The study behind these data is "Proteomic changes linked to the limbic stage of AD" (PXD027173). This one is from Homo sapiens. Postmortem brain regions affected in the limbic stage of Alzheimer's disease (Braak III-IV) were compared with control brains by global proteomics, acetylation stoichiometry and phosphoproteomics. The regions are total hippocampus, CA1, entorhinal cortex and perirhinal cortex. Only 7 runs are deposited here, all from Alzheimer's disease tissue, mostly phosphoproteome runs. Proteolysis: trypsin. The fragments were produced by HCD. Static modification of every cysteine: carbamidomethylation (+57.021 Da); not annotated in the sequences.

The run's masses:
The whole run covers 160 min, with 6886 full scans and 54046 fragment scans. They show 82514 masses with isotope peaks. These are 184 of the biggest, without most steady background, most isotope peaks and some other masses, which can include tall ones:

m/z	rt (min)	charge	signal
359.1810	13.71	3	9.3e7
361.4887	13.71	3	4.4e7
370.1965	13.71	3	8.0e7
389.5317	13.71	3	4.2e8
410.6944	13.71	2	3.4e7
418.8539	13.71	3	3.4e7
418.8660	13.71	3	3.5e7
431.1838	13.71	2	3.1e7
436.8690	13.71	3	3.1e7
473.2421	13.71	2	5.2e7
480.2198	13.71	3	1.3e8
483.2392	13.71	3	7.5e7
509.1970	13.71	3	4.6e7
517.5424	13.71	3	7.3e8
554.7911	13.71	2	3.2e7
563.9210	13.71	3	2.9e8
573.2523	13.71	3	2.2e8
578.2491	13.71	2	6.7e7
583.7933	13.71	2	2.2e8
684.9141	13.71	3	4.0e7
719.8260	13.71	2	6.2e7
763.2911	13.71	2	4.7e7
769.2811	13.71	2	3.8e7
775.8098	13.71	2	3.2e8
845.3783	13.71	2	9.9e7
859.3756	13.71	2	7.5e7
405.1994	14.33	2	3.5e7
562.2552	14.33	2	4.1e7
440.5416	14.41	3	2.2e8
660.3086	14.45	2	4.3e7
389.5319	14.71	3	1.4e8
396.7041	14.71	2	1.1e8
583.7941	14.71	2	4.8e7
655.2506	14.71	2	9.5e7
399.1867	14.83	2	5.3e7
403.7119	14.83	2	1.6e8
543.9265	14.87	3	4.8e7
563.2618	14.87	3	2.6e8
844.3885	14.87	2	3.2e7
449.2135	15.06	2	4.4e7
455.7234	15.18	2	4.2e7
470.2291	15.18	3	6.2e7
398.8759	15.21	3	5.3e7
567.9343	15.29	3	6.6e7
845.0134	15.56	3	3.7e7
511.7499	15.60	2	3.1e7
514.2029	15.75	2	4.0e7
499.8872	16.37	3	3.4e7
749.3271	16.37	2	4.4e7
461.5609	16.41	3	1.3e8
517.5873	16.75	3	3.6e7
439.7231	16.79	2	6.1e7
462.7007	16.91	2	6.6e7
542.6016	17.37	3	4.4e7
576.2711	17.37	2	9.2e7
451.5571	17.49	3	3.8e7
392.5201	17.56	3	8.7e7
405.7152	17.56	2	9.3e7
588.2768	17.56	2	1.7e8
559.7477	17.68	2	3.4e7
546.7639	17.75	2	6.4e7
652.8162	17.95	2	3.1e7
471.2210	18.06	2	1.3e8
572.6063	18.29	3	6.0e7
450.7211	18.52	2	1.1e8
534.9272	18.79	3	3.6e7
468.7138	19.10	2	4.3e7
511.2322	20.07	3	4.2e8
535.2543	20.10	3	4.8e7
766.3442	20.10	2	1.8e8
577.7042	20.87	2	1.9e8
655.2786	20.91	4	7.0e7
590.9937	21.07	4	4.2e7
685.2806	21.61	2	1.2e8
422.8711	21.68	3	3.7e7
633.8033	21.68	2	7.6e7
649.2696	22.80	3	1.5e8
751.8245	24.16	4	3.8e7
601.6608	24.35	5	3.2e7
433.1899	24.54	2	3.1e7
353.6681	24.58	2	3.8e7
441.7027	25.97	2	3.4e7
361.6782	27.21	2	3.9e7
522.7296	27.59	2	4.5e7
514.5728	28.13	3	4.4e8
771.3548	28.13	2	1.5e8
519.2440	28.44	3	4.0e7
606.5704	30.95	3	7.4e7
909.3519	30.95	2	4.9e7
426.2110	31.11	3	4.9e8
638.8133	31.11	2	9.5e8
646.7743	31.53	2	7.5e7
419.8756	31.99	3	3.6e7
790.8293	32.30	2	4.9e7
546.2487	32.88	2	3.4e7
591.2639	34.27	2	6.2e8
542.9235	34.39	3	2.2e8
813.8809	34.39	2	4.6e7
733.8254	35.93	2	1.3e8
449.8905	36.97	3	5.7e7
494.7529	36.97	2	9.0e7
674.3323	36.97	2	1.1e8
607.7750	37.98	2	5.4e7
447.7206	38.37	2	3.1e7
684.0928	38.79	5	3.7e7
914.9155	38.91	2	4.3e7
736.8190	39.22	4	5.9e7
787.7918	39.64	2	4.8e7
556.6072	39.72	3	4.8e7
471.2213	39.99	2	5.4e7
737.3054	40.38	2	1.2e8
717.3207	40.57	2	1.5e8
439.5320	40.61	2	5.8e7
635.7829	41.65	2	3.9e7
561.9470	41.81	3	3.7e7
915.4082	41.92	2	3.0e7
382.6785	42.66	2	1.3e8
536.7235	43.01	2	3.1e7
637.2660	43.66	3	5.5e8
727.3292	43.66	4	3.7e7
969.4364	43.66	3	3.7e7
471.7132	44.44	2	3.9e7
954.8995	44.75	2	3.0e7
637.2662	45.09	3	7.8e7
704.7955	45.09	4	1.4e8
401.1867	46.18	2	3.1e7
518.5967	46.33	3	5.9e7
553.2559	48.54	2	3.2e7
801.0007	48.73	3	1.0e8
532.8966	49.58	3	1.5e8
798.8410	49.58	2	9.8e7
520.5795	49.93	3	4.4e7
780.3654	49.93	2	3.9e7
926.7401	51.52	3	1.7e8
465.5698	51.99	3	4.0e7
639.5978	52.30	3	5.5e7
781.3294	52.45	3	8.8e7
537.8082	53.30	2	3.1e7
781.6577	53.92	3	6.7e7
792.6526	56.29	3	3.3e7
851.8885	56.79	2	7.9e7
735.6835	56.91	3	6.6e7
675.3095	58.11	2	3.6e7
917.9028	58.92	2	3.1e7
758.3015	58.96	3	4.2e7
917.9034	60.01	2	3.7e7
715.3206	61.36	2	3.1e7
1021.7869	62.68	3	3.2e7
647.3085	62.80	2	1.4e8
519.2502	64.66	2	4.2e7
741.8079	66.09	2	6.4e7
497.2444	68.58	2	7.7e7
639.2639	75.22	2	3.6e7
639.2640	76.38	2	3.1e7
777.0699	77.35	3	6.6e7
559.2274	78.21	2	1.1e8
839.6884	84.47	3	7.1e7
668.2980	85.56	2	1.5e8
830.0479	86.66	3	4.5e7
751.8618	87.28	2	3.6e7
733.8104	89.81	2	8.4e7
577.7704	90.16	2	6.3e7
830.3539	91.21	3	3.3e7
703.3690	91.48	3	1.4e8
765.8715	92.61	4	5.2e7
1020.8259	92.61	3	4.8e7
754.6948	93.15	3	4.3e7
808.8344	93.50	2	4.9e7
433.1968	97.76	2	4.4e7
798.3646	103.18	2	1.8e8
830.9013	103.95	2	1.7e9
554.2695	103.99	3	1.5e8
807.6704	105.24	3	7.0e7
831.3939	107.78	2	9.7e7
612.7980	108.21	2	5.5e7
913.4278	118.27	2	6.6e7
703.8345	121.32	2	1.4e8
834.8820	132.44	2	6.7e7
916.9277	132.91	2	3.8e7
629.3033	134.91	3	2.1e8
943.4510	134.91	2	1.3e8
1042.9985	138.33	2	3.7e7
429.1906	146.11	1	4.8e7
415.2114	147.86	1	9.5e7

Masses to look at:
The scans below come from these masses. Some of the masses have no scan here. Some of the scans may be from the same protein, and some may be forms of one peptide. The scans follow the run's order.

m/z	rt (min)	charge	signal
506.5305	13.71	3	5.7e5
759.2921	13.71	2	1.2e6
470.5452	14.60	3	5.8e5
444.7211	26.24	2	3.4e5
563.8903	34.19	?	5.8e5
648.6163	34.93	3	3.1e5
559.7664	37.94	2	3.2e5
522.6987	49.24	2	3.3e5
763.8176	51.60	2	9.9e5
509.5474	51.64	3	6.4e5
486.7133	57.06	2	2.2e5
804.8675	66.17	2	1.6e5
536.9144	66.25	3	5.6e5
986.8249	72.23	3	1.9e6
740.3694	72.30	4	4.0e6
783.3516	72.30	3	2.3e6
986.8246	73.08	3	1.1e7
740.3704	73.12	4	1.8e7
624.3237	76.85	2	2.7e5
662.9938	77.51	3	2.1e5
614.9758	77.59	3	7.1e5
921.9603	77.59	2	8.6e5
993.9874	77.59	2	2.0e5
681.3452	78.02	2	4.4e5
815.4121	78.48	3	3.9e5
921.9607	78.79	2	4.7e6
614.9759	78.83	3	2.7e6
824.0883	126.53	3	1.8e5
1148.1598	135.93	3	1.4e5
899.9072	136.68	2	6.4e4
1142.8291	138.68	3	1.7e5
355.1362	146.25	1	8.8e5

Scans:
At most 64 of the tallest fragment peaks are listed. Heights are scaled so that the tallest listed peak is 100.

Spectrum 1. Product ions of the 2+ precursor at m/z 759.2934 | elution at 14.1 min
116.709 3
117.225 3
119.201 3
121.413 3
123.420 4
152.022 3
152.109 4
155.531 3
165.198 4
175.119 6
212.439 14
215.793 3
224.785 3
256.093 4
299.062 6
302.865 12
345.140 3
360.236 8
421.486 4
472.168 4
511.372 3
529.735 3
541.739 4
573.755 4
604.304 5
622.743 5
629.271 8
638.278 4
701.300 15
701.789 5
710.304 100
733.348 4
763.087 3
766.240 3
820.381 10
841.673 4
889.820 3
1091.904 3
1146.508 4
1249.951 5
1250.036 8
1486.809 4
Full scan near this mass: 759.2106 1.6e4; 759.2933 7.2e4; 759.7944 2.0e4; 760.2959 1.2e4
Assigned peaks: 175.119 -> y1, 256.093 -> b3-H2O, 345.140 -> EQS internal, 360.236 -> y3, 472.168 -> b5-H3PO4, 573.755 -> y10-H3PO4²⁺, 604.304 -> y5, 622.743 -> y10²⁺, 638.278 -> y11-H3PO4²⁺, 710.304 -> precursor-H3PO4²⁺, 733.348 -> y6, 820.381 -> y7, 1146.508 -> y10-H3PO4
Candidates:
#1 GSES[+79.9663]EQSEEDGKR, probability 98%

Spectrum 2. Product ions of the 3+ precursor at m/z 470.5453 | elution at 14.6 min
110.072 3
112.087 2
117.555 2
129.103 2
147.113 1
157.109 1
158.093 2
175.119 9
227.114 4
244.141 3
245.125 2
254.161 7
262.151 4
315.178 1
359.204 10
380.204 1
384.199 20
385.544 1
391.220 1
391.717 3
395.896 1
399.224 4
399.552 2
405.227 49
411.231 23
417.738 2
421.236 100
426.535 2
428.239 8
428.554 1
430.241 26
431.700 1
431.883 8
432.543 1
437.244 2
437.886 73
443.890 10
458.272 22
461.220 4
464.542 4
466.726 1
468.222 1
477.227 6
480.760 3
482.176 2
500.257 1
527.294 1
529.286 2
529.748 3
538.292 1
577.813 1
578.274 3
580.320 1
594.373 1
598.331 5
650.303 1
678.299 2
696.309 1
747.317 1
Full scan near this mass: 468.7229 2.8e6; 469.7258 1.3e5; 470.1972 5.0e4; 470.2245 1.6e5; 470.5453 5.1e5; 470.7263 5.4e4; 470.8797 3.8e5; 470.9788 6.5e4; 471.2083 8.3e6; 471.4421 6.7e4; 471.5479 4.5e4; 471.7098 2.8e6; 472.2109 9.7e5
Assigned peaks: 110.072 -> Imm-H, 112.087 -> Imm-R-NH3, 157.109 -> y1-H2O, 158.093 -> y1-NH3, 175.119 -> y1, 244.141 -> y2-H2O, 245.125 -> y2-NH3, 254.161 -> b2, 262.151 -> y2, 359.204 -> y3, 380.204 -> b4-H3PO4, 417.738 -> y7-H3PO4²⁺, 437.886 -> precursor-H3PO4³⁺, 464.542 -> precursor-H2O³⁺, 466.726 -> y7²⁺, 477.227 -> b8-H3PO4²⁺, 529.748 -> y9-H3PO4²⁺, 578.274 -> y10-H3PO4²⁺
Candidates:
#1 RPGS[+79.9663]VHRT[+79.9663]PSR, probability 99%

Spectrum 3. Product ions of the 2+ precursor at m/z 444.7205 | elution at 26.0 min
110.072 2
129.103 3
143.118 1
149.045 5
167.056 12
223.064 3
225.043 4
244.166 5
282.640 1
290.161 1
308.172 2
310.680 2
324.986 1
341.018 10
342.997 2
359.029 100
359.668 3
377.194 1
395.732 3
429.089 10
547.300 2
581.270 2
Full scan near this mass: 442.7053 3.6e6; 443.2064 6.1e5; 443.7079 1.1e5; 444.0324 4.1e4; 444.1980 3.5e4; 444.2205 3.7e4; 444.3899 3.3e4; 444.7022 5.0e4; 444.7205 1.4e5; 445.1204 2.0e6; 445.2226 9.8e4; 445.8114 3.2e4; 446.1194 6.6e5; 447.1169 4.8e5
Assigned peaks: 110.072 -> Imm-H, 129.103 -> y1-H2O, 143.118 -> a2, 244.166 -> y2, 290.161 -> b3-H2O, 308.172 -> b3, 310.680 -> y6-H3PO4²⁺, 359.668 -> y6²⁺, 395.732 -> precursor-H3PO4²⁺, 547.300 -> b6-H3PO4, 581.270 -> y5
Candidates:
#1 GLHVGT[+79.9663]PK, probability 90%

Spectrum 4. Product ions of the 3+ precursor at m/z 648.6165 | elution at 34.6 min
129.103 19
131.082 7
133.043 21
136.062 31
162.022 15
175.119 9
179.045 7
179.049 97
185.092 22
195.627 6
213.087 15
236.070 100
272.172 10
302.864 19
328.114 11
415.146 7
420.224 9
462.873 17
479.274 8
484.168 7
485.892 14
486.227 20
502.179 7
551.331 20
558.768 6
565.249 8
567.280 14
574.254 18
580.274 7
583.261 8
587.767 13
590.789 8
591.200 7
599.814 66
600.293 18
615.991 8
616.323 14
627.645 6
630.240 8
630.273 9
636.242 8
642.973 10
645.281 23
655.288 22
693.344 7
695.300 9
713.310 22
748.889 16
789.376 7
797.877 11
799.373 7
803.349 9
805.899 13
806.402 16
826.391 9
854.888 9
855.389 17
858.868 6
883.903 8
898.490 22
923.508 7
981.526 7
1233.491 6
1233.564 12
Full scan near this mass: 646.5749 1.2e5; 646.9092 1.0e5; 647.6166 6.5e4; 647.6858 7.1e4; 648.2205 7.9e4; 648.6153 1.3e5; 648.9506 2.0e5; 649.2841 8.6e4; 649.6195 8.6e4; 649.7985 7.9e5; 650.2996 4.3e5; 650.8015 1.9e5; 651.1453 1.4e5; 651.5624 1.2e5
Assigned peaks: 133.043 -> Imm-C(cam), 179.049 -> y1, 185.092 -> a2, 213.087 -> b2, 236.070 -> y2, 328.114 -> b3, 415.146 -> b4, 420.224 -> PPPQ internal, 479.274 -> PPQR internal, 484.168 -> b5-H2O, 502.179 -> b5, 558.768 -> y10-NH3²⁺, 567.280 -> y10²⁺, 630.273 -> b6, 645.281 -> b11²⁺, 655.288 -> y6, 693.344 -> b13-H3PO4²⁺, 713.310 -> b7-H3PO4, 805.899 -> b15-H3PO4²⁺, 806.402 -> b15-H3PO4²⁺ iso1, 854.888 -> b15²⁺, 855.389 -> b15²⁺ iso1
Candidates:
#1 DPDSSKT[+79.9663]PPQRPPPQGC, probability 95%

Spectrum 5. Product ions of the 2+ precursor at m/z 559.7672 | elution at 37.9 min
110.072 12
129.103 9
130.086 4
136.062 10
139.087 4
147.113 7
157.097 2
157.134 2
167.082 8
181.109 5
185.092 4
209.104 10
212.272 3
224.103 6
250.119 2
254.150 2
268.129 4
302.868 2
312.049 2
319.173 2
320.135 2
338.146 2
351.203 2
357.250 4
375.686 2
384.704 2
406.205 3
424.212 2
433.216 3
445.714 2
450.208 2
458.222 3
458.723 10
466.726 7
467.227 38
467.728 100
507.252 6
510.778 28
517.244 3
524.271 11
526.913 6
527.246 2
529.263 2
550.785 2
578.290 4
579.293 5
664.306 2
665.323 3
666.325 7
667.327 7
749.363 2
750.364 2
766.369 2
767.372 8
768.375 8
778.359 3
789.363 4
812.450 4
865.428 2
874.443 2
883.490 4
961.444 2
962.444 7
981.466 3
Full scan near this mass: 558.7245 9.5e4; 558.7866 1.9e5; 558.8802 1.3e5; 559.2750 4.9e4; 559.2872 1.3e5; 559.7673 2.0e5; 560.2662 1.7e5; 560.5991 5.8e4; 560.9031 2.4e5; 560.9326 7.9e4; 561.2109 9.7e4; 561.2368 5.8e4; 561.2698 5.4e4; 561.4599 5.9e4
Assigned peaks: 110.072 -> Imm-H, 129.103 -> y1-H2O, 130.086 -> y1-NH3, 147.113 -> y1, 181.109 -> a2, 209.104 -> b2, 320.135 -> b3-H2O, 338.146 -> b3, 357.250 -> y3, 433.216 -> b4-H2O, 510.778 -> precursor-H3PO4²⁺, 664.306 -> b7-H3PO4, 812.450 -> y8-H3PO4, 874.443 -> b9-H3PO4, 883.490 -> y9-H3PO4, 981.466 -> y9
Candidates:
#1 HAELSGS[+79.9663]PLK, probability 65%
#2 HAELS[+79.9663]GSPLK, probability 30%

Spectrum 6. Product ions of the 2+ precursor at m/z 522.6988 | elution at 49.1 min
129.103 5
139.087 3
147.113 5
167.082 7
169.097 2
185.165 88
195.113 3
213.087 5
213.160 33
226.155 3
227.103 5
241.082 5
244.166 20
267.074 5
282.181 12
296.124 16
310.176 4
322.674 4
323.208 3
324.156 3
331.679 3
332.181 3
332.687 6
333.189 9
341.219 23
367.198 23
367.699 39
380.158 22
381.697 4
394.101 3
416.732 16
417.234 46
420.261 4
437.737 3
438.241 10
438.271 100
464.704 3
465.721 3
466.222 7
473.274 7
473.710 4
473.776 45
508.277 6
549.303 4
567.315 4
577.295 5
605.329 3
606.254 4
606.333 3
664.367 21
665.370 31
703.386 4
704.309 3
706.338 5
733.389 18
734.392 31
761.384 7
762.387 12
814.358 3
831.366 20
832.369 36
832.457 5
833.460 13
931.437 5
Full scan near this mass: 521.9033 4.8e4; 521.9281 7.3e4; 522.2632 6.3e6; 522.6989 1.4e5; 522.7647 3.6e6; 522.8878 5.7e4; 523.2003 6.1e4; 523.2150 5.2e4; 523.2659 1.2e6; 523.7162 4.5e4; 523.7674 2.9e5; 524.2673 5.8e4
Assigned peaks: 241.082 -> b2-H3PO4, 473.710 -> precursor-H3PO4²⁺, 577.295 -> y5, 706.338 -> y6
Candidates:
#1 [+42.0106]-S[+79.9663]EESDSLR, probability 90%

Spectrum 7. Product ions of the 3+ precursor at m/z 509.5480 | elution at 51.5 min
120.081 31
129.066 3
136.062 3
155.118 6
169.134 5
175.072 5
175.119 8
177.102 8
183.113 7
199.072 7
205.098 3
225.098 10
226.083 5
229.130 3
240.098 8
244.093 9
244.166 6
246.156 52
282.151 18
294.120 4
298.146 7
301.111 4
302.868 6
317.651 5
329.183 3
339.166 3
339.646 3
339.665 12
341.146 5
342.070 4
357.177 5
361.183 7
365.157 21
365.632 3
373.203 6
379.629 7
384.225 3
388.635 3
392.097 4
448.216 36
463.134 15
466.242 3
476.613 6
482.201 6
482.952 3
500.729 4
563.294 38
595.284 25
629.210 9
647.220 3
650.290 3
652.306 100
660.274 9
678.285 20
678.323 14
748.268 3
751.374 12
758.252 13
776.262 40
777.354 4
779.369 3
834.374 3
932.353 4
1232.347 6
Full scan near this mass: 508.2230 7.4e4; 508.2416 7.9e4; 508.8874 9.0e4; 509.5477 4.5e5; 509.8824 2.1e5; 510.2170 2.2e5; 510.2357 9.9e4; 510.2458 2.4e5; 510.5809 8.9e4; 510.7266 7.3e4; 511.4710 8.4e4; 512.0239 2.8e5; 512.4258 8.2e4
Assigned peaks: 120.081 -> Imm-F, 175.119 -> y1, 177.102 -> GF-CO internal, 205.098 -> GF internal, 225.098 -> b2, 229.130 -> y2-NH3, 246.156 -> y2, 294.120 -> b3-H3PO4, 298.146 -> y5²⁺, 317.651 -> y6-H2O²⁺, 339.646 -> b7-H3PO4²⁺, 361.183 -> y3, 365.157 -> b4-H3PO4, 379.629 -> b7-H2O²⁺, 388.635 -> b7²⁺, 392.097 -> b3, 448.216 -> y4, 463.134 -> b4, 595.284 -> y5, 629.210 -> b6-H2O, 647.220 -> b6, 652.306 -> y6, 678.285 -> b7-H3PO4, 748.268 -> a7, 751.374 -> y7, 758.252 -> b7-H2O, 776.262 -> b7, 777.354 -> b8-H3PO4, 834.374 -> b9-H3PO4, 932.353 -> b9
Candidates:
#1 SHS[+79.9663]APSEVGFSDAR, probability 95%
#2 S[+79.9663]HSAPSEVGFSDAR, probability 5%

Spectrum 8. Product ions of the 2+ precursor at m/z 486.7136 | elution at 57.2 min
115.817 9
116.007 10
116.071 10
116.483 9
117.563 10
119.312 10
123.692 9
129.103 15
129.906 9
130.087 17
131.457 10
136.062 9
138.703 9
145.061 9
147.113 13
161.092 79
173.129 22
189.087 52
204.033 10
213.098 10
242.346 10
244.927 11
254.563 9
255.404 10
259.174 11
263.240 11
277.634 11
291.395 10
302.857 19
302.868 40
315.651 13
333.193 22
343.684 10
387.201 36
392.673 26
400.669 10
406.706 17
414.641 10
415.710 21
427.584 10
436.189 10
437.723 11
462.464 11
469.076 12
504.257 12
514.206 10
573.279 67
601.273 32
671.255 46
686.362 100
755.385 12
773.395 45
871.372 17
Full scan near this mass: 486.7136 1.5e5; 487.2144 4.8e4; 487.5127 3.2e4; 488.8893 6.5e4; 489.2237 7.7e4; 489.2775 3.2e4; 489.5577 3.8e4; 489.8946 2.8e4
Assigned peaks: 129.103 -> y1-H2O, 130.087 -> y1-NH3, 147.113 -> y1, 161.092 -> a2, 189.087 -> b2, 333.193 -> y2, 343.684 -> y6-H3PO4²⁺, 387.201 -> y7-H3PO4²⁺, 392.673 -> y6²⁺, 436.189 -> y7²⁺, 437.723 -> precursor-H3PO4²⁺, 504.257 -> y4, 573.279 -> y5-H3PO4, 671.255 -> y5, 686.362 -> y6-H3PO4, 773.395 -> y7-H3PO4, 871.372 -> y7
Candidates:
#1 TSIS[+79.9663]GNWK, probability 99%

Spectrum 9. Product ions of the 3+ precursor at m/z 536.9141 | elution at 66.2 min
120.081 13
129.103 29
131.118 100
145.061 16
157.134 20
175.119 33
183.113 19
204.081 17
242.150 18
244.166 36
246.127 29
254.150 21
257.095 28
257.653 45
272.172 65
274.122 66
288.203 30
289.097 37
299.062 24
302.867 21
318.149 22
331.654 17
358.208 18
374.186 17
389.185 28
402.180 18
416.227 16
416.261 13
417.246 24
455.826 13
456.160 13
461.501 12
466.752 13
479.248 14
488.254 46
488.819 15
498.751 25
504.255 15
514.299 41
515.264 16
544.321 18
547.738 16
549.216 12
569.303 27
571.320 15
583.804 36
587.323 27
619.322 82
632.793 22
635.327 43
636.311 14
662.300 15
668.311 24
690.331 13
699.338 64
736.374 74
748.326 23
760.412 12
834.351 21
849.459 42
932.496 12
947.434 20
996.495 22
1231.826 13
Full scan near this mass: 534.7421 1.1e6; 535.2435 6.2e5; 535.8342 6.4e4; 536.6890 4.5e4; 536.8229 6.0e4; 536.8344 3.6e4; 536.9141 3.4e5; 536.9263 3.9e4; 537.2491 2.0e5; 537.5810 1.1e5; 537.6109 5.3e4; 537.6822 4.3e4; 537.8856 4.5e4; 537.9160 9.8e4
Assigned peaks: 129.103 -> y1-H2O, 242.150 -> AGI internal, 244.166 -> y2, 246.127 -> a2, 274.122 -> b2, 289.097 -> CAG internal, 318.149 -> GIM[+15.9949] internal, 358.208 -> y3, 374.186 -> a4, 389.185 -> AGIM[+15.9949] internal, 402.180 -> b4, 498.751 -> y9-H3PO4²⁺, 504.255 -> precursor-H3PO4³⁺, 515.264 -> b5, 547.738 -> y9²⁺, 583.804 -> y11-H3PO4²⁺, 619.322 -> y12-H3PO4²⁺, 632.793 -> y11²⁺, 635.327 -> y6-H3PO4, 636.311 -> y12-CH4SO²⁺, 662.300 -> b6, 668.311 -> y12²⁺, 699.338 -> y13-H3PO4²⁺, 736.374 -> y7-H3PO4, 748.326 -> y13²⁺, 834.351 -> y7, 849.459 -> y8-H3PO4, 947.434 -> y8, 996.495 -> y9-H3PO4
Candidates:
#1 LCAGIM[+15.9949]ITAS[+79.9663]HNPK, probability 98%

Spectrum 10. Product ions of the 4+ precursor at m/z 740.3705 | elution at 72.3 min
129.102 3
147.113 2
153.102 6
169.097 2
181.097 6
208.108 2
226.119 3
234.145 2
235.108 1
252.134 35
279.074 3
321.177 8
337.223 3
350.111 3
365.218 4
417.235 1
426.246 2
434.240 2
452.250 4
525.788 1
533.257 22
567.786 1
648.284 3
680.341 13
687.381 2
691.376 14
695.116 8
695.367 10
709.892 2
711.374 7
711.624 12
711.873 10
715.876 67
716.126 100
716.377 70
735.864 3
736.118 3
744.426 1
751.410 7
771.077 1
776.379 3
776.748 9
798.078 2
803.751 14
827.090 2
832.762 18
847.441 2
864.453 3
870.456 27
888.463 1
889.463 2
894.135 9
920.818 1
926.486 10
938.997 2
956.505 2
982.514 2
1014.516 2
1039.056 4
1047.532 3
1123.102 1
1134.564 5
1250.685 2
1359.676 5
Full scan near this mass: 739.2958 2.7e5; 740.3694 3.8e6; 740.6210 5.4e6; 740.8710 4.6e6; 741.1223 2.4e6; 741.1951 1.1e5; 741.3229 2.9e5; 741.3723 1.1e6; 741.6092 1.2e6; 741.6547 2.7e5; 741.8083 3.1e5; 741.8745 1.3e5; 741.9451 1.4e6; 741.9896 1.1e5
Assigned peaks: 129.102 -> y1-H2O, 147.113 -> y1, 169.097 -> PA internal, 181.097 -> b2-H3PO4, 226.119 -> PQ internal, 234.145 -> y2, 252.134 -> b3-H3PO4, 279.074 -> b2, 321.177 -> y3, 350.111 -> b3, 365.218 -> b4-H3PO4, 417.235 -> b8-H3PO4²⁺, 452.250 -> b5-H3PO4, 533.257 -> y5, 567.786 -> y11²⁺, 648.284 -> y6, 680.341 -> y13²⁺, 687.381 -> b13-H3PO4²⁺, 695.116 -> y26⁴⁺, 695.367 -> y26⁴⁺ iso1, 715.876 -> precursor-H3PO4⁴⁺, 716.126 -> precursor-H3PO4⁴⁺ iso1, 716.377 -> precursor-H3PO4⁴⁺ iso2, 735.864 -> precursor-H2O⁴⁺, 736.118 -> precursor-NH3⁴⁺, 751.410 -> b14-H3PO4²⁺, 776.379 -> y7, 803.751 -> y22³⁺, 832.762 -> y23³⁺, 870.456 -> y24³⁺, 889.463 -> y8, 894.135 -> y25³⁺, 926.486 -> y26³⁺, 1014.516 -> y19²⁺, 1047.532 -> y10, 1134.564 -> y11, 1359.676 -> y13
Candidates:
#1 T[+79.9663]PALSPQRPLTTQQPQSGTLKDPDSSK, probability 99%

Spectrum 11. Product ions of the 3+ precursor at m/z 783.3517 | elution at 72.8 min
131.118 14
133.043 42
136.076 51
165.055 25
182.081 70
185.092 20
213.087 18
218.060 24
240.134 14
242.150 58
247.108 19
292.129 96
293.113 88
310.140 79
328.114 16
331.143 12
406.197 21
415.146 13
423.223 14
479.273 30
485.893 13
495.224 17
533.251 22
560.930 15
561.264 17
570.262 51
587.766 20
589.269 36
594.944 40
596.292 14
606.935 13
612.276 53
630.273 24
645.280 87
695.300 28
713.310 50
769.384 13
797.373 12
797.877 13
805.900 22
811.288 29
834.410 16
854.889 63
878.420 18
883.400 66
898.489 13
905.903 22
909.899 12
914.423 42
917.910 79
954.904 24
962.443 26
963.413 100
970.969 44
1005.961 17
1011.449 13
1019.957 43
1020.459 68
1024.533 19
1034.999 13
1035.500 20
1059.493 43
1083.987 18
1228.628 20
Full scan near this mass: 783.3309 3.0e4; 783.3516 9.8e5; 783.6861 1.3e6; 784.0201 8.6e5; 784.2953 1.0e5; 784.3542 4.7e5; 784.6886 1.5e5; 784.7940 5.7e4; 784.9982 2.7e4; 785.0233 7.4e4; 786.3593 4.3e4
Compared with scan 4, this peptide measures about 404.21 Da heavier. Recurring here: scan 4's b2, b3, b4, b6, b11²⁺ and b15²⁺. Moved by the same mass, divided by the ion's charge: that scan's y6 to 1059.493 (y9 here), y10²⁺ to 769.384 (y13²⁺ here).
Assigned peaks: 133.043 -> Imm-C(cam), 136.076 -> Imm-Y, 182.081 -> y1, 185.092 -> a2, 213.087 -> b2, 218.060 -> GC internal, 242.150 -> LQ internal, 292.129 -> y2-H2O, 293.113 -> y2-NH3, 310.140 -> y2, 328.114 -> b3, 331.143 -> GCL internal, 406.197 -> y3-NH3, 415.146 -> b4, 423.223 -> y3, 479.273 -> PPQR internal, 596.292 -> b11-H3PO4²⁺, 630.273 -> b6, 645.280 -> b11²⁺, 713.310 -> b7-H3PO4, 769.384 -> y13²⁺, 805.900 -> b15-H3PO4²⁺, 811.288 -> b7, 834.410 -> b16-H3PO4²⁺, 854.889 -> b15²⁺, 883.400 -> b16²⁺, 914.423 -> b17-H3PO4²⁺, 954.904 -> b17-NH3²⁺, 962.443 -> y8, 963.413 -> b17²⁺, 970.969 -> b18-H3PO4²⁺, 1011.449 -> b18-NH3²⁺, 1019.957 -> b18²⁺, 1020.459 -> b18²⁺ iso1, 1034.999 -> b19-H3PO4²⁺, 1035.500 -> b19-H3PO4²⁺ iso1, 1059.493 -> y9, 1083.987 -> b19²⁺
Candidates:
#1 DPDSSKT[+79.9663]PPQRPPPQGCLQY, probability 70%
#2 DPDSS[+79.9663]KTPPQRPPPQGCLQY, probability 25%
#3 DPDS[+79.9663]SKTPPQRPPPQGCLQY, probability 5%

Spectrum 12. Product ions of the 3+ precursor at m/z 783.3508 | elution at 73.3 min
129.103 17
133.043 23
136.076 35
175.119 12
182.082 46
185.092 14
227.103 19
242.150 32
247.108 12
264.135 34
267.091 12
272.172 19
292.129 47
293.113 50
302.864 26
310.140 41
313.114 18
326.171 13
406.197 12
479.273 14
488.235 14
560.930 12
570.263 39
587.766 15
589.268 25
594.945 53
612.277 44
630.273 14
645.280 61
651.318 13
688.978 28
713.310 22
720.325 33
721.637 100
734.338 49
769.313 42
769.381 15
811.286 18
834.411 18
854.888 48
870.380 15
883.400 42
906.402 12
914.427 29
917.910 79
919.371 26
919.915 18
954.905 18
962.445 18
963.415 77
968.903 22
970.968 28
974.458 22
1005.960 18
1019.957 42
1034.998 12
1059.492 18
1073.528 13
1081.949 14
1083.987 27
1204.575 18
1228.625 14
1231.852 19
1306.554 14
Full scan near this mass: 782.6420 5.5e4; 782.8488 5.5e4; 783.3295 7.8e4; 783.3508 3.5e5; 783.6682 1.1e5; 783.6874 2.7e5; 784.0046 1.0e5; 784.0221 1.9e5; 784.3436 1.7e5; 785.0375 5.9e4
Assigned peaks: 133.043 -> Imm-C(cam), 136.076 -> Imm-Y, 182.082 -> y1, 185.092 -> a2, 292.129 -> y2-H2O, 293.113 -> y2-NH3, 310.140 -> y2, 406.197 -> y3-NH3, 479.273 -> PPQR internal, 630.273 -> b6, 645.280 -> b11²⁺, 713.310 -> b7-H3PO4, 769.381 -> y13²⁺, 811.286 -> b7, 834.411 -> b16-H3PO4²⁺, 854.888 -> b15²⁺, 883.400 -> b16²⁺, 914.427 -> b17-H3PO4²⁺, 954.905 -> b17-NH3²⁺, 962.445 -> y8, 963.415 -> b17²⁺, 970.968 -> b18-H3PO4²⁺, 1019.957 -> b18²⁺, 1034.998 -> b19-H3PO4²⁺, 1059.492 -> y9, 1083.987 -> b19²⁺
Candidates:
#1 DPDSSKT[+79.9663]PPQRPPPQGCLQY, probability 40%
#2 DPDS[+79.9663]SKTPPQRPPPQGCLQY, probability 25%
#3 DPDSS[+79.9663]KTPPQRPPPQGCLQY, probability 25%

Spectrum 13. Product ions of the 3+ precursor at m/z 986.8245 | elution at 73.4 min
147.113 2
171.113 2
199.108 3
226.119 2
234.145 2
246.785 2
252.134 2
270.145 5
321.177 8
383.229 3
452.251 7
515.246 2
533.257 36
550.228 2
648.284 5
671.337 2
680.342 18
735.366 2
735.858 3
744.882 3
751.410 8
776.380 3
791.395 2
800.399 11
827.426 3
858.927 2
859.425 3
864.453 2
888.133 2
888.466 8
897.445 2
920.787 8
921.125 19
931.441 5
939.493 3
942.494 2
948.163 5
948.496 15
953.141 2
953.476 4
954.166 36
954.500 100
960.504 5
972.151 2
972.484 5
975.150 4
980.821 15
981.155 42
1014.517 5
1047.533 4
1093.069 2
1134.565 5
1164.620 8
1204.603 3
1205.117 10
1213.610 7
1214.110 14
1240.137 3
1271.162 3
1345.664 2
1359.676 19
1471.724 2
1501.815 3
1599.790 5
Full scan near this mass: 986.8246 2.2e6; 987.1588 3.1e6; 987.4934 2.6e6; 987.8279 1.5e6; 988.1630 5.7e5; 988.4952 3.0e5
Same neutral mass as scan 10, at another charge. A modification may sit on another residue here, which would move the fragments between the two sites. Recurring here: that scan's y5, y6, y7, y10, y11, y13, y13²⁺ and y19²⁺.
Assigned peaks: 147.113 -> y1, 171.113 -> a2, 199.108 -> b2, 226.119 -> PQ internal, 234.145 -> y2, 252.134 -> b3-H2O, 270.145 -> b3, 321.177 -> y3, 383.229 -> b4, 452.251 -> b5-H3PO4, 515.246 -> y5-H2O, 533.257 -> y5, 550.228 -> b5, 648.284 -> y6, 671.337 -> y13-H2O²⁺, 680.342 -> y13²⁺, 735.366 -> y14-H2O²⁺, 735.858 -> y14-NH3²⁺, 751.410 -> b14-H3PO4²⁺, 776.380 -> y7, 791.395 -> b14-H2O²⁺, 800.399 -> b14²⁺, 858.927 -> y16²⁺, 859.425 -> y16²⁺ iso1, 920.787 -> y25³⁺, 921.125 -> y25³⁺ iso1, 931.441 -> b8, 953.141 -> y26³⁺, 953.476 -> y26³⁺ iso1, 954.166 -> precursor-H3PO4³⁺, 954.500 -> precursor-H3PO4³⁺ iso1, 980.821 -> precursor-H2O³⁺, 981.155 -> precursor-NH3³⁺, 1014.517 -> y19²⁺, 1047.533 -> y10, 1134.565 -> y11, 1164.620 -> b22-H3PO4²⁺, 1204.603 -> b22-H2O²⁺, 1205.117 -> y22²⁺, 1213.610 -> b22²⁺, 1214.110 -> b22²⁺ iso1, 1359.676 -> y13, 1471.724 -> b13, 1501.815 -> b14-H3PO4, 1599.790 -> b14
Candidates:
#1 TPALS[+79.9663]PQRPLTTQQPQSGTLKDPDSSK, probability 99%

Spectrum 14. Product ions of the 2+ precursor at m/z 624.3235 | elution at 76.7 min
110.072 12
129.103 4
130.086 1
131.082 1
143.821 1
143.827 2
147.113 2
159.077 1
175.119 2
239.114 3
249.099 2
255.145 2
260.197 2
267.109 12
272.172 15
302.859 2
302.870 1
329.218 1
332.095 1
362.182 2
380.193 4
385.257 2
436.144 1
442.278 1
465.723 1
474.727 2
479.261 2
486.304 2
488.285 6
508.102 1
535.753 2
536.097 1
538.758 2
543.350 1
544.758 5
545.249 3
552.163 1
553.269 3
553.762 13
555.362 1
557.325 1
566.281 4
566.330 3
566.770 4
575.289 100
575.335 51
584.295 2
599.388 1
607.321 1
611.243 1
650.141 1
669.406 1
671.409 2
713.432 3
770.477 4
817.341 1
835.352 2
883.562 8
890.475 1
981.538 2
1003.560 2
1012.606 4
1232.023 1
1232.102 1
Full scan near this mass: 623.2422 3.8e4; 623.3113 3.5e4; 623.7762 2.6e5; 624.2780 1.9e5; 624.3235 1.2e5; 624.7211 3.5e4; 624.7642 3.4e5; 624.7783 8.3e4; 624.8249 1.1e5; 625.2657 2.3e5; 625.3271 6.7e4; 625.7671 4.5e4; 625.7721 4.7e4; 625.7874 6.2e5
Assigned peaks: 110.072 -> Imm-H, 129.103 -> y1-H2O, 130.086 -> y1-NH3, 147.113 -> y1, 239.114 -> a2, 249.099 -> b2-H2O, 260.197 -> y2, 267.109 -> b2, 329.218 -> y3-H3PO4, 362.182 -> b3-H2O, 380.193 -> b3, 479.261 -> b4, 543.350 -> y5-H3PO4, 575.335 -> precursor-H3PO4²⁺, 607.321 -> b5, 671.409 -> y6-H3PO4, 770.477 -> y7-H3PO4, 883.562 -> y8-H3PO4, 890.475 -> b8-H3PO4, 981.538 -> y8, 1003.560 -> b9-H3PO4, 1012.606 -> y9-H3PO4
Candidates:
#1 HEIVQTLS[+79.9663]LK, probability 70%
#2 HEIVQT[+79.9663]LSLK, probability 25%

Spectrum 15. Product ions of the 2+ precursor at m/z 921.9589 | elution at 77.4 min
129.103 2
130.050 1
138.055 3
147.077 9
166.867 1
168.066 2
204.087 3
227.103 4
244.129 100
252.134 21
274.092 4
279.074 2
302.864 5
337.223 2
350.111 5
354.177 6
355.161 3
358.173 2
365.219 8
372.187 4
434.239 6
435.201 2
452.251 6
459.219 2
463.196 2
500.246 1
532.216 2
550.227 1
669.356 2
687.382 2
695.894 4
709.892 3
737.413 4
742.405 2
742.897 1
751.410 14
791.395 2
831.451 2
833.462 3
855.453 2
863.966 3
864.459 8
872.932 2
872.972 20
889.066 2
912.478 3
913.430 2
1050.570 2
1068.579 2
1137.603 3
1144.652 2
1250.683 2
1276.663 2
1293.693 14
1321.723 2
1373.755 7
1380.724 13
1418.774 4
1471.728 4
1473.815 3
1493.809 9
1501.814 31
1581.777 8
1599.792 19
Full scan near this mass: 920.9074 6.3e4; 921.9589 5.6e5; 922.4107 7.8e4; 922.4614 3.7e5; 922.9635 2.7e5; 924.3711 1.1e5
Relative to scan 13, this peptide measures about 1115.55 Da lighter. Recurring here: scan 13's b5, b13 and b14. Shifted by that mass: that scan's y13 to 244.129 (y2 here).
Assigned peaks: 130.050 -> y1-NH3, 147.077 -> y1, 227.103 -> y2-NH3, 244.129 -> y2, 252.134 -> b3-H3PO4, 279.074 -> b2, 350.111 -> b3, 354.177 -> y3-H2O, 355.161 -> y3-NH3, 358.173 -> TQQ internal, 365.219 -> b4-H3PO4, 372.187 -> y3, 435.201 -> a4, 452.251 -> b5-H3PO4, 459.219 -> TTQQ internal, 463.196 -> b4, 500.246 -> y4, 532.216 -> b5-H2O, 550.227 -> b5, 669.356 -> PLTTQQ internal, 687.382 -> b13-H3PO4²⁺, 751.410 -> b14-H3PO4²⁺, 791.395 -> b14-H2O²⁺, 831.451 -> y15²⁺, 833.462 -> b8-H3PO4, 872.972 -> precursor-H3PO4²⁺, 912.478 -> y8, 1050.570 -> y9-H2O, 1068.579 -> y9, 1144.652 -> b11-H3PO4, 1276.663 -> y11-NH3, 1293.693 -> y11, 1373.755 -> b13-H3PO4, 1380.724 -> y12, 1471.728 -> b13, 1493.809 -> y13, 1501.814 -> b14-H3PO4, 1581.777 -> b14-H2O, 1599.792 -> b14
Candidates:
#1 T[+79.9663]PALSPQRPLTTQQPQ, probability 99%

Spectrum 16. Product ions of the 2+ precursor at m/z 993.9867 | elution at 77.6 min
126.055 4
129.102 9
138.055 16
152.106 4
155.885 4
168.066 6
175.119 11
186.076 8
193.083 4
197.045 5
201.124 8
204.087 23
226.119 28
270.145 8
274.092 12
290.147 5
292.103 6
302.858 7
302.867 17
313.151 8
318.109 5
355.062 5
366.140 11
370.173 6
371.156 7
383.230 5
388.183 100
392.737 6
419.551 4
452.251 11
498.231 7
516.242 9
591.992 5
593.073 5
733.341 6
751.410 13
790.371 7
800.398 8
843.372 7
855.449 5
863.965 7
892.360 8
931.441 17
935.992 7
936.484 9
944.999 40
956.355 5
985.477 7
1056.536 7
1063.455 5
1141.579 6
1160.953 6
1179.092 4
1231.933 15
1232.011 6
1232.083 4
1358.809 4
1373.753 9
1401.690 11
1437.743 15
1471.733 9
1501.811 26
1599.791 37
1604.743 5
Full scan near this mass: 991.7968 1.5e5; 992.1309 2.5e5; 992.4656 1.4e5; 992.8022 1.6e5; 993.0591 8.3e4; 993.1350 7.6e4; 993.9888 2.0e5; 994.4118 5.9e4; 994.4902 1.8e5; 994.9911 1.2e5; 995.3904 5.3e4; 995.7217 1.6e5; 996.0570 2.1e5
Against scan 15, this peptide measures about 144.06 Da heavier. The two peak together, so the shorter may have broken off the longer in the ion source. Recurring here: scan 15's b13 and b14. Moved by the same mass: scan 15's y2 to 388.183 (y4 here), y3 to 516.242 (y5 here), y8 to 1056.536 (y10 here), y11 to 1437.743 (y13 here).
Assigned peaks: 226.119 -> PQ internal, 270.145 -> b3, 313.151 -> PQS internal, 370.173 -> y4-H2O, 371.156 -> y4-NH3, 383.230 -> b4, 388.183 -> y4, 452.251 -> b5-H3PO4, 498.231 -> y5-H2O, 516.242 -> y5, 751.410 -> b14-H3PO4²⁺, 800.398 -> b14²⁺, 863.965 -> b16-H3PO4²⁺, 931.441 -> b8, 944.999 -> precursor-H3PO4²⁺, 985.477 -> precursor-NH3²⁺, 1056.536 -> y10, 1141.579 -> b10, 1373.753 -> b13-H3PO4, 1437.743 -> y13, 1471.733 -> b13, 1501.811 -> b14-H3PO4, 1599.791 -> b14, 1604.743 -> y14
Candidates:
#1 TPALS[+79.9663]PQRPLTTQQPQSG, probability 90%

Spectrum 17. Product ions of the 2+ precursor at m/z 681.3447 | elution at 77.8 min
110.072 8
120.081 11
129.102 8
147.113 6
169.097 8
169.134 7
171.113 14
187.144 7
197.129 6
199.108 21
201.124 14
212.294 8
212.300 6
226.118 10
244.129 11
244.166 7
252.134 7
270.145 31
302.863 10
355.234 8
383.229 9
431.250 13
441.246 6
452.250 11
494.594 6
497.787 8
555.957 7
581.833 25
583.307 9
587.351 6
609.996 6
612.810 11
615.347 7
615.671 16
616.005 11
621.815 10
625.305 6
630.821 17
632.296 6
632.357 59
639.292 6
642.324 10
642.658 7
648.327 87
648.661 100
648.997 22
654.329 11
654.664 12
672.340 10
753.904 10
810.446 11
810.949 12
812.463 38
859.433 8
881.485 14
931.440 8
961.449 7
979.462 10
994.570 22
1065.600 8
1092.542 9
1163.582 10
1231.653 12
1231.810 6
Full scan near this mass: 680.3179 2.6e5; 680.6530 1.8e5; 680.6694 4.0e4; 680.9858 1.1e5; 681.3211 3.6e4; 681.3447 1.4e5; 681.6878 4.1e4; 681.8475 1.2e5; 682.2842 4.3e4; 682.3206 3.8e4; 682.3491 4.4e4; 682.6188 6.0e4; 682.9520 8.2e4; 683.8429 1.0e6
Compared with scan 15, this peptide measures about 481.23 Da lighter. Shifted by that mass: that scan's y8 to 431.250 (y4 here), y9 to 587.351 (y5 here), y11 to 812.463 (y7 here).
Assigned peaks: 169.097 -> PA internal, 171.113 -> a2, 199.108 -> b2, 226.118 -> PQ internal, 252.134 -> b3-H2O, 270.145 -> b3, 355.234 -> a4, 383.229 -> b4, 431.250 -> y4, 441.246 -> y8-H3PO4²⁺, 452.250 -> b5-H3PO4, 497.787 -> y9-H3PO4²⁺, 581.833 -> y11-H3PO4²⁺, 587.351 -> y5, 612.810 -> b11-H2O²⁺, 621.815 -> b11²⁺, 630.821 -> y11²⁺, 632.357 -> precursor-H3PO4²⁺, 672.340 -> precursor-H2O²⁺, 812.463 -> y7, 881.485 -> y8-H3PO4, 931.440 -> b8, 961.449 -> y8-H2O, 979.462 -> y8, 994.570 -> y9-H3PO4, 1065.600 -> y10-H3PO4, 1092.542 -> y9, 1163.582 -> y10
Candidates:
#1 TPALS[+79.9663]PQRPLTT, probability 99%

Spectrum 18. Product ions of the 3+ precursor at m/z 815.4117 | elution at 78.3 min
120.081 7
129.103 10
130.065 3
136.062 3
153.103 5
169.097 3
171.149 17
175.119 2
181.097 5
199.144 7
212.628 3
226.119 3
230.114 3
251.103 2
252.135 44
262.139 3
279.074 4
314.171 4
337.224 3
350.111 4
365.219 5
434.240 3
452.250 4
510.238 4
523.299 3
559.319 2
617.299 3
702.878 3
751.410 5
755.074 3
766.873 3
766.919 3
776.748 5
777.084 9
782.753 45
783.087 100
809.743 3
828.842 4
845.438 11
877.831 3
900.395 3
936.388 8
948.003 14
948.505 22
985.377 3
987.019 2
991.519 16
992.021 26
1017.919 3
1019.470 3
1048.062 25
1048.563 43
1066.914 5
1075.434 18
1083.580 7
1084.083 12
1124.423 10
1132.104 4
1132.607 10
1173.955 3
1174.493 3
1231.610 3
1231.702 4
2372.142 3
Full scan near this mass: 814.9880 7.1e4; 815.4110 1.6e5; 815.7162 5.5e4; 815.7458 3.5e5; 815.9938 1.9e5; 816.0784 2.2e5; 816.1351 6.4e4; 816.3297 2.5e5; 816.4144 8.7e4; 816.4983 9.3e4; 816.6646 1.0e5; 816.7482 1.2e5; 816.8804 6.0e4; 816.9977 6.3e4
Compared with scan 13, this peptide measures about 514.24 Da lighter. Shifted by that mass, divided by the ion's charge: that scan's y7 to 262.139 (y2 here), y13 to 845.438 (y8 here), y22²⁺ to 948.003 (y17²⁺ here).
Assigned peaks: 181.097 -> b2-H3PO4, 252.135 -> b3-H3PO4, 262.139 -> y2, 279.074 -> b2, 350.111 -> b3, 365.219 -> b4-H3PO4, 452.250 -> b5-H3PO4, 751.410 -> b14-H3PO4²⁺, 755.074 -> y21³⁺, 782.753 -> precursor-H3PO4³⁺, 783.087 -> precursor-H3PO4³⁺ iso1, 809.743 -> precursor-NH3³⁺, 845.438 -> y8, 948.003 -> y17²⁺, 948.505 -> y17²⁺ iso1, 991.519 -> y18²⁺, 992.021 -> y18²⁺ iso1, 1048.062 -> y19²⁺, 1048.563 -> y19²⁺ iso1, 1083.580 -> y20²⁺, 1084.083 -> y20²⁺ iso1, 1132.104 -> y21²⁺, 1132.607 -> y21²⁺ iso1
Candidates:
#1 T[+79.9663]PALSPQRPLTTQQPQSGTLKD, probability 90%

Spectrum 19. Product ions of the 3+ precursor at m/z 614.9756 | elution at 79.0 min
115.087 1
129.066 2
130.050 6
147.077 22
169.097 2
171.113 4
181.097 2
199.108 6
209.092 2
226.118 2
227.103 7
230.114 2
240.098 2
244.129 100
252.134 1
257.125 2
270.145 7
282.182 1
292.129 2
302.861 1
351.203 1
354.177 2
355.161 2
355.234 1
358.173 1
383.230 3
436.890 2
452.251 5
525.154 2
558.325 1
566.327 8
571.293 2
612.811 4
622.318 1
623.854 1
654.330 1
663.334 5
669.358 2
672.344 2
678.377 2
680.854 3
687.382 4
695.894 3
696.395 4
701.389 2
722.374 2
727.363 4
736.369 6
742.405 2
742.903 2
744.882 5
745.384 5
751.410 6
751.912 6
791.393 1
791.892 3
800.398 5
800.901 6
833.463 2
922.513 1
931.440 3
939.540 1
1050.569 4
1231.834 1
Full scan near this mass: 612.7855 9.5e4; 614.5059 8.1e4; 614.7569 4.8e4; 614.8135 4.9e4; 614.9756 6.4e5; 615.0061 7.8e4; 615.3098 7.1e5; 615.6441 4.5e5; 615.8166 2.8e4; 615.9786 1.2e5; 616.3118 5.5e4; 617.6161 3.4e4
Against scan 16, this peptide measures about 144.05 Da lighter. Recurring here: that scan's b3, b4, b8 and b14²⁺. Shifted by that mass: that scan's y4 to 244.129 (y2 here).
Assigned peaks: 129.066 -> y1-H2O, 130.050 -> y1-NH3, 147.077 -> y1, 169.097 -> PA internal, 171.113 -> a2, 181.097 -> b2-H2O, 199.108 -> b2, 226.118 -> y2-H2O, 227.103 -> y2-NH3, 230.114 -> TQ internal, 244.129 -> y2, 252.134 -> b3-H2O, 257.125 -> QQ internal, 270.145 -> b3, 282.182 -> PAL internal, 354.177 -> y3-H2O, 355.161 -> y3-NH3, 355.234 -> a4, 358.173 -> TQQ internal, 383.230 -> b4, 452.251 -> b5-H3PO4, 571.293 -> b10²⁺, 612.811 -> b11-H2O²⁺, 663.334 -> b12-H2O²⁺, 669.358 -> PLTTQQ internal, 672.344 -> b12²⁺, 687.382 -> b13-H3PO4²⁺, 727.363 -> b13-H2O²⁺, 736.369 -> b13²⁺, 751.410 -> b14-H3PO4²⁺, 751.912 -> b14-H3PO4²⁺ iso1, 791.393 -> b14-H2O²⁺, 791.892 -> b14-NH3²⁺, 800.398 -> b14²⁺, 800.901 -> b14²⁺ iso1, 833.463 -> b8-H3PO4, 931.440 -> b8, 1050.569 -> y9-H2O
Candidates:
#1 TPALS[+79.9663]PQRPLTTQQPQ, probability 99%

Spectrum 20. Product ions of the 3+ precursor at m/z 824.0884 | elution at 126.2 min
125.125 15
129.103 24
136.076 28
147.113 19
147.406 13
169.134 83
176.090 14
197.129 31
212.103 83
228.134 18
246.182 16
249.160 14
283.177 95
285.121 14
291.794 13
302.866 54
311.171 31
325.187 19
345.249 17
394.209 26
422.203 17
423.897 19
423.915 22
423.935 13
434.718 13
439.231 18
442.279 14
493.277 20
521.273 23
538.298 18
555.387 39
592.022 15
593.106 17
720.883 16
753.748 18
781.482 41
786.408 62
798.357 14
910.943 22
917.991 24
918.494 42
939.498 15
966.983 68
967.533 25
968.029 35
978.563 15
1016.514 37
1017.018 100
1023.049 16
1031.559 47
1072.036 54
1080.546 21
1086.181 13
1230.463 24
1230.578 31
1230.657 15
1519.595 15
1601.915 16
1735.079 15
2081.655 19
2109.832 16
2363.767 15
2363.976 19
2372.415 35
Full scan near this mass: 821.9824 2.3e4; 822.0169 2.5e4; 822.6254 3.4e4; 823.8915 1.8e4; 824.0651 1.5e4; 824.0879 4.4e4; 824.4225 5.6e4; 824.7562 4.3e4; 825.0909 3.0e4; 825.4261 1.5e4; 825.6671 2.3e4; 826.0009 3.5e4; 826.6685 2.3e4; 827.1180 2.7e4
Assigned peaks: 129.103 -> y1-H2O, 147.113 -> y1, 212.103 -> b3, 246.182 -> y2, 283.177 -> a4, 311.171 -> b4, 325.187 -> PVQ internal, 345.249 -> y3, 422.203 -> b5-NH3, 439.231 -> b5, 521.273 -> b6-NH3, 538.298 -> b6, 555.387 -> y5, 781.482 -> y7, 917.991 -> y16-H3PO4²⁺, 918.494 -> y16-H3PO4²⁺ iso1, 966.983 -> y16²⁺, 967.533 -> y17-H3PO4²⁺, 968.029 -> y17-H3PO4²⁺ iso1, 978.563 -> y9-H3PO4, 1016.514 -> y17²⁺, 1031.559 -> y18-H3PO4²⁺, 1072.036 -> y18-NH3²⁺, 1080.546 -> y18²⁺
Candidates:
#1 GGPVQVLEDEELKS[+79.9663]QPEPLVVK, probability 90%

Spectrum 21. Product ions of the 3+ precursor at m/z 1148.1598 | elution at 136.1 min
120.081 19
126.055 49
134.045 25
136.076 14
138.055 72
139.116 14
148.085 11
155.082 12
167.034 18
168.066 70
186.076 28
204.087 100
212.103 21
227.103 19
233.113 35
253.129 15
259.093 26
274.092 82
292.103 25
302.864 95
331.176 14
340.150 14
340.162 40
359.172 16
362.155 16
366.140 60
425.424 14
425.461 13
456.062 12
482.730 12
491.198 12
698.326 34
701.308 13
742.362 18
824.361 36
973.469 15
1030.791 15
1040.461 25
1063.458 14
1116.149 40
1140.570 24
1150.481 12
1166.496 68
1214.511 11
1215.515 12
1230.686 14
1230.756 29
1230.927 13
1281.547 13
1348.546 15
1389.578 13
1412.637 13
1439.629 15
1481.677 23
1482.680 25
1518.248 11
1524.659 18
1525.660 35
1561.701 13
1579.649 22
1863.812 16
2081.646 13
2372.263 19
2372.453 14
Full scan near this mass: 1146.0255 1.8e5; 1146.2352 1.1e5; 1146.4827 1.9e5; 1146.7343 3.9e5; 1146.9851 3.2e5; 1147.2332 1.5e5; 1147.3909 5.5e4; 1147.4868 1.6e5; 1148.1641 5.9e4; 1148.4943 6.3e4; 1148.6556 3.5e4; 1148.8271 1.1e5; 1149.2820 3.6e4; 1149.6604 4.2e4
Assigned peaks: 120.081 -> Imm-F, 134.045 -> y1, 136.076 -> Imm-Y, 233.113 -> y2, 362.155 -> y3, 491.198 -> y4, 824.361 -> b8, 1166.496 -> b12, 1481.677 -> y16-H3PO4, 1482.680 -> y16-H3PO4 iso1, 1524.659 -> b16, 1579.649 -> y16, 1863.812 -> b21
Candidates:
#1 LYQSAGGM[+15.9949]PGGMPGGFPGGGAPPSGGASS[+79.9663]GPTIEEVD, probability 25%
#2 LYQSAGGM[+15.9949]PGGMPGGFPGGGAPPSGGAS[+79.9663]SGPTIEEVD, probability 20%
#3 LYQSAGGM[+15.9949]PGGMPGGFPGGGAPPSGGASSGPT[+79.9663]IEEVD, probability 10%

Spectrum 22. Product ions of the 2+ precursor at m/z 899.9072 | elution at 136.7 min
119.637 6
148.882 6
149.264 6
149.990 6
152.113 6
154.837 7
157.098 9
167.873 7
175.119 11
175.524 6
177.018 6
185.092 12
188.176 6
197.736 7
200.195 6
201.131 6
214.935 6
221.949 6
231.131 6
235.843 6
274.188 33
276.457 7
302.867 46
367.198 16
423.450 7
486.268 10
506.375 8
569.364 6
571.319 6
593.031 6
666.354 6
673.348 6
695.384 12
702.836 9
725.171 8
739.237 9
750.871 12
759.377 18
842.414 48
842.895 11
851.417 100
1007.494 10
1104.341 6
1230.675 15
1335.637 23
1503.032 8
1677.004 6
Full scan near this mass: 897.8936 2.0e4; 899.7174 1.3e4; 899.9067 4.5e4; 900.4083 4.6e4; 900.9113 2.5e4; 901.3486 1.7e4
Assigned peaks: 157.098 -> a2, 175.119 -> y1, 185.092 -> b2, 274.188 -> y2, 367.198 -> b4-H3PO4, 486.268 -> y4, 759.377 -> y6, 1007.494 -> y8
Candidates:
#1 SPLS[+79.9663]PTETFSWPDVR, probability 95%

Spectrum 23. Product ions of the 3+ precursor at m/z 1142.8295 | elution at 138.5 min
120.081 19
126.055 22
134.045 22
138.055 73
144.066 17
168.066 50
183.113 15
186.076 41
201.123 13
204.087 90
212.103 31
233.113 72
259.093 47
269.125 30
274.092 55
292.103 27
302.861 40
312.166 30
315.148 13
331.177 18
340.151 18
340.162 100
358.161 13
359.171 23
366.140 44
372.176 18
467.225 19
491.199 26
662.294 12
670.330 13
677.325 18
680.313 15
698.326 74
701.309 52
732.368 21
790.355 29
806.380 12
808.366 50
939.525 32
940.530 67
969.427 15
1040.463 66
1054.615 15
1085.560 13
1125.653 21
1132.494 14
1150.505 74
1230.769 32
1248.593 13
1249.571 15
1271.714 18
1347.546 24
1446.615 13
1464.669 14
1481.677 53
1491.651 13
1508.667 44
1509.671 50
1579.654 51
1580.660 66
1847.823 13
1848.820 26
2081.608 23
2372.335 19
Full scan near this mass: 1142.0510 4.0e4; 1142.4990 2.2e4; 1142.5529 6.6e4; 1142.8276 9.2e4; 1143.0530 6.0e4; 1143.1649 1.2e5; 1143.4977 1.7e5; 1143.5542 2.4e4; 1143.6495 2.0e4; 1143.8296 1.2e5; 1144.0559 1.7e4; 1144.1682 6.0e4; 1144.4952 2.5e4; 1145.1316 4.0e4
Assigned peaks: 120.081 -> Imm-F, 134.045 -> y1, 212.103 -> PGG internal, 233.113 -> y2, 269.125 -> PGGG internal, 340.151 -> EEV-H2O internal, 340.162 -> PGGGA internal, 358.161 -> EEV internal, 359.171 -> PGGF internal, 372.176 -> IEE internal, 467.225 -> PPSGGA internal, 491.199 -> y4, 677.325 -> b7, 790.355 -> b8-H2O, 808.366 -> b8, 1132.494 -> b12-H2O, 1150.505 -> b12, 1481.677 -> y16-H3PO4, 1491.651 -> b16-NH3, 1508.667 -> b16, 1509.671 -> b16 iso1, 1579.654 -> y16, 1580.660 -> y16 iso1, 1847.823 -> b21, 1848.820 -> b21 iso1
Candidates:
#1 LYQSAGGMPGGMPGGFPGGGAPPSGGASS[+79.9663]GPTIEEVD, probability 25%
#2 LYQSAGGMPGGMPGGFPGGGAPPSGGAS[+79.9663]SGPTIEEVD, probability 20%
#3 LYQSAGGMPGGMPGGFPGGGAPPSGGASSGPT[+79.9663]IEEVD, probability 10%

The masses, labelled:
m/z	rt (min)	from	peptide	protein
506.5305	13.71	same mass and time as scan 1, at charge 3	GSES[+79.9663]EQSEEDGKR	AP3B2
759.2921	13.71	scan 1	GSES[+79.9663]EQSEEDGKR	AP3B2
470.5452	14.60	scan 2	RPGS[+79.9663]VHRT[+79.9663]PSR	CHRM1
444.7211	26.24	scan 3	GLHVGT[+79.9663]PK	AP3B2
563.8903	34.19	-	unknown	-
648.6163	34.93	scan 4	DPDSSKT[+79.9663]PPQRPPPQGC	a variant or close relative of SYN2
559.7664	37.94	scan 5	HAELSGS[+79.9663]PLK (site uncertain)	MTA3
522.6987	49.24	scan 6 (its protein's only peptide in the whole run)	[+42.0106]-S[+79.9663]EESDSLR	TTPAL (rests on one peptide)
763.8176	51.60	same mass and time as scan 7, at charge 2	SHS[+79.9663]APSEVGFSDAR (site uncertain)	LUZP1
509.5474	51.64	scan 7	SHS[+79.9663]APSEVGFSDAR (site uncertain)	LUZP1
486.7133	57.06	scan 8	TSIS[+79.9663]GNWK	SYN2 (or a close relative)
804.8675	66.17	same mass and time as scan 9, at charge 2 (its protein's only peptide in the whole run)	LCAGIM[+15.9949]ITAS[+79.9663]HNPK	PGM2 (rests on one peptide)
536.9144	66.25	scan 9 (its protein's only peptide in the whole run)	LCAGIM[+15.9949]ITAS[+79.9663]HNPK	PGM2 (rests on one peptide)
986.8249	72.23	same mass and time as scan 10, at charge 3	T[+79.9663]PALSPQRPLTTQQPQSGTLKDPDSSK	SYN2
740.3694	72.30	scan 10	T[+79.9663]PALSPQRPLTTQQPQSGTLKDPDSSK	SYN2
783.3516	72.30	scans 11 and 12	DPDSSKT[+79.9663]PPQRPPPQGCLQY (site uncertain)	a variant or close relative of SYN2
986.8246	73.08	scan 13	TPALS[+79.9663]PQRPLTTQQPQSGTLKDPDSSK	SYN2
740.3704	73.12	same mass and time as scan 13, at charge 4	TPALS[+79.9663]PQRPLTTQQPQSGTLKDPDSSK	SYN2
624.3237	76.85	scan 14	HEIVQTLS[+79.9663]LK (site uncertain)	SELENBP1
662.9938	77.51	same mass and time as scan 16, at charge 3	TPALS[+79.9663]PQRPLTTQQPQSG	SYN2
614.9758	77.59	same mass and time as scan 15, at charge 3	T[+79.9663]PALSPQRPLTTQQPQ	SYN2
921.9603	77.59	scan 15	T[+79.9663]PALSPQRPLTTQQPQ	SYN2
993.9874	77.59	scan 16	TPALS[+79.9663]PQRPLTTQQPQSG	SYN2
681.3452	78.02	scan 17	TPALS[+79.9663]PQRPLTT	SYN2
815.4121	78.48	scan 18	T[+79.9663]PALSPQRPLTTQQPQSGTLKD	SYN2
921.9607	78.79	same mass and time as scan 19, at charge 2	TPALS[+79.9663]PQRPLTTQQPQ	SYN2
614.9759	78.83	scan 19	TPALS[+79.9663]PQRPLTTQQPQ	SYN2
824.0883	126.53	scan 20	GGPVQVLEDEELKS[+79.9663]QPEPLVVK	SELENBP1
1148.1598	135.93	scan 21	LYQSAGGM[+15.9949]PGGMPGGFPGGGAPPSGGASS[+79.9663]GPTIEEVD (only a guess)	HSPA8, if the peptide is right
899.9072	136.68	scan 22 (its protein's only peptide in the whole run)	SPLS[+79.9663]PTETFSWPDVR	PLEKHG3 (rests on one peptide)
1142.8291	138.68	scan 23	LYQSAGGMPGGMPGGFPGGGAPPSGGASS[+79.9663]GPTIEEVD (only a guess)	HSPA8, if the peptide is right
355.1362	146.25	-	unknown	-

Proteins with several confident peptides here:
- Scans 1 and 3: 2 peptides of AP-3 complex subunit beta-2 (AP3B2, Q13367). These scans cover residues 732-744 and 905-912 of its 1082 residues.
- Scans 4, 8, 10, 11, 12, 13, 15, 16, 17, 18 and 19: 8 peptides of Synapsin-2 (SYN2, Q92777) or of its close relatives.
- Scans 14 and 20: 2 peptides of Methanethiol oxidase (SELENBP1, Q13228). These scans cover residues 236-245 and 358-379 of its 472 residues.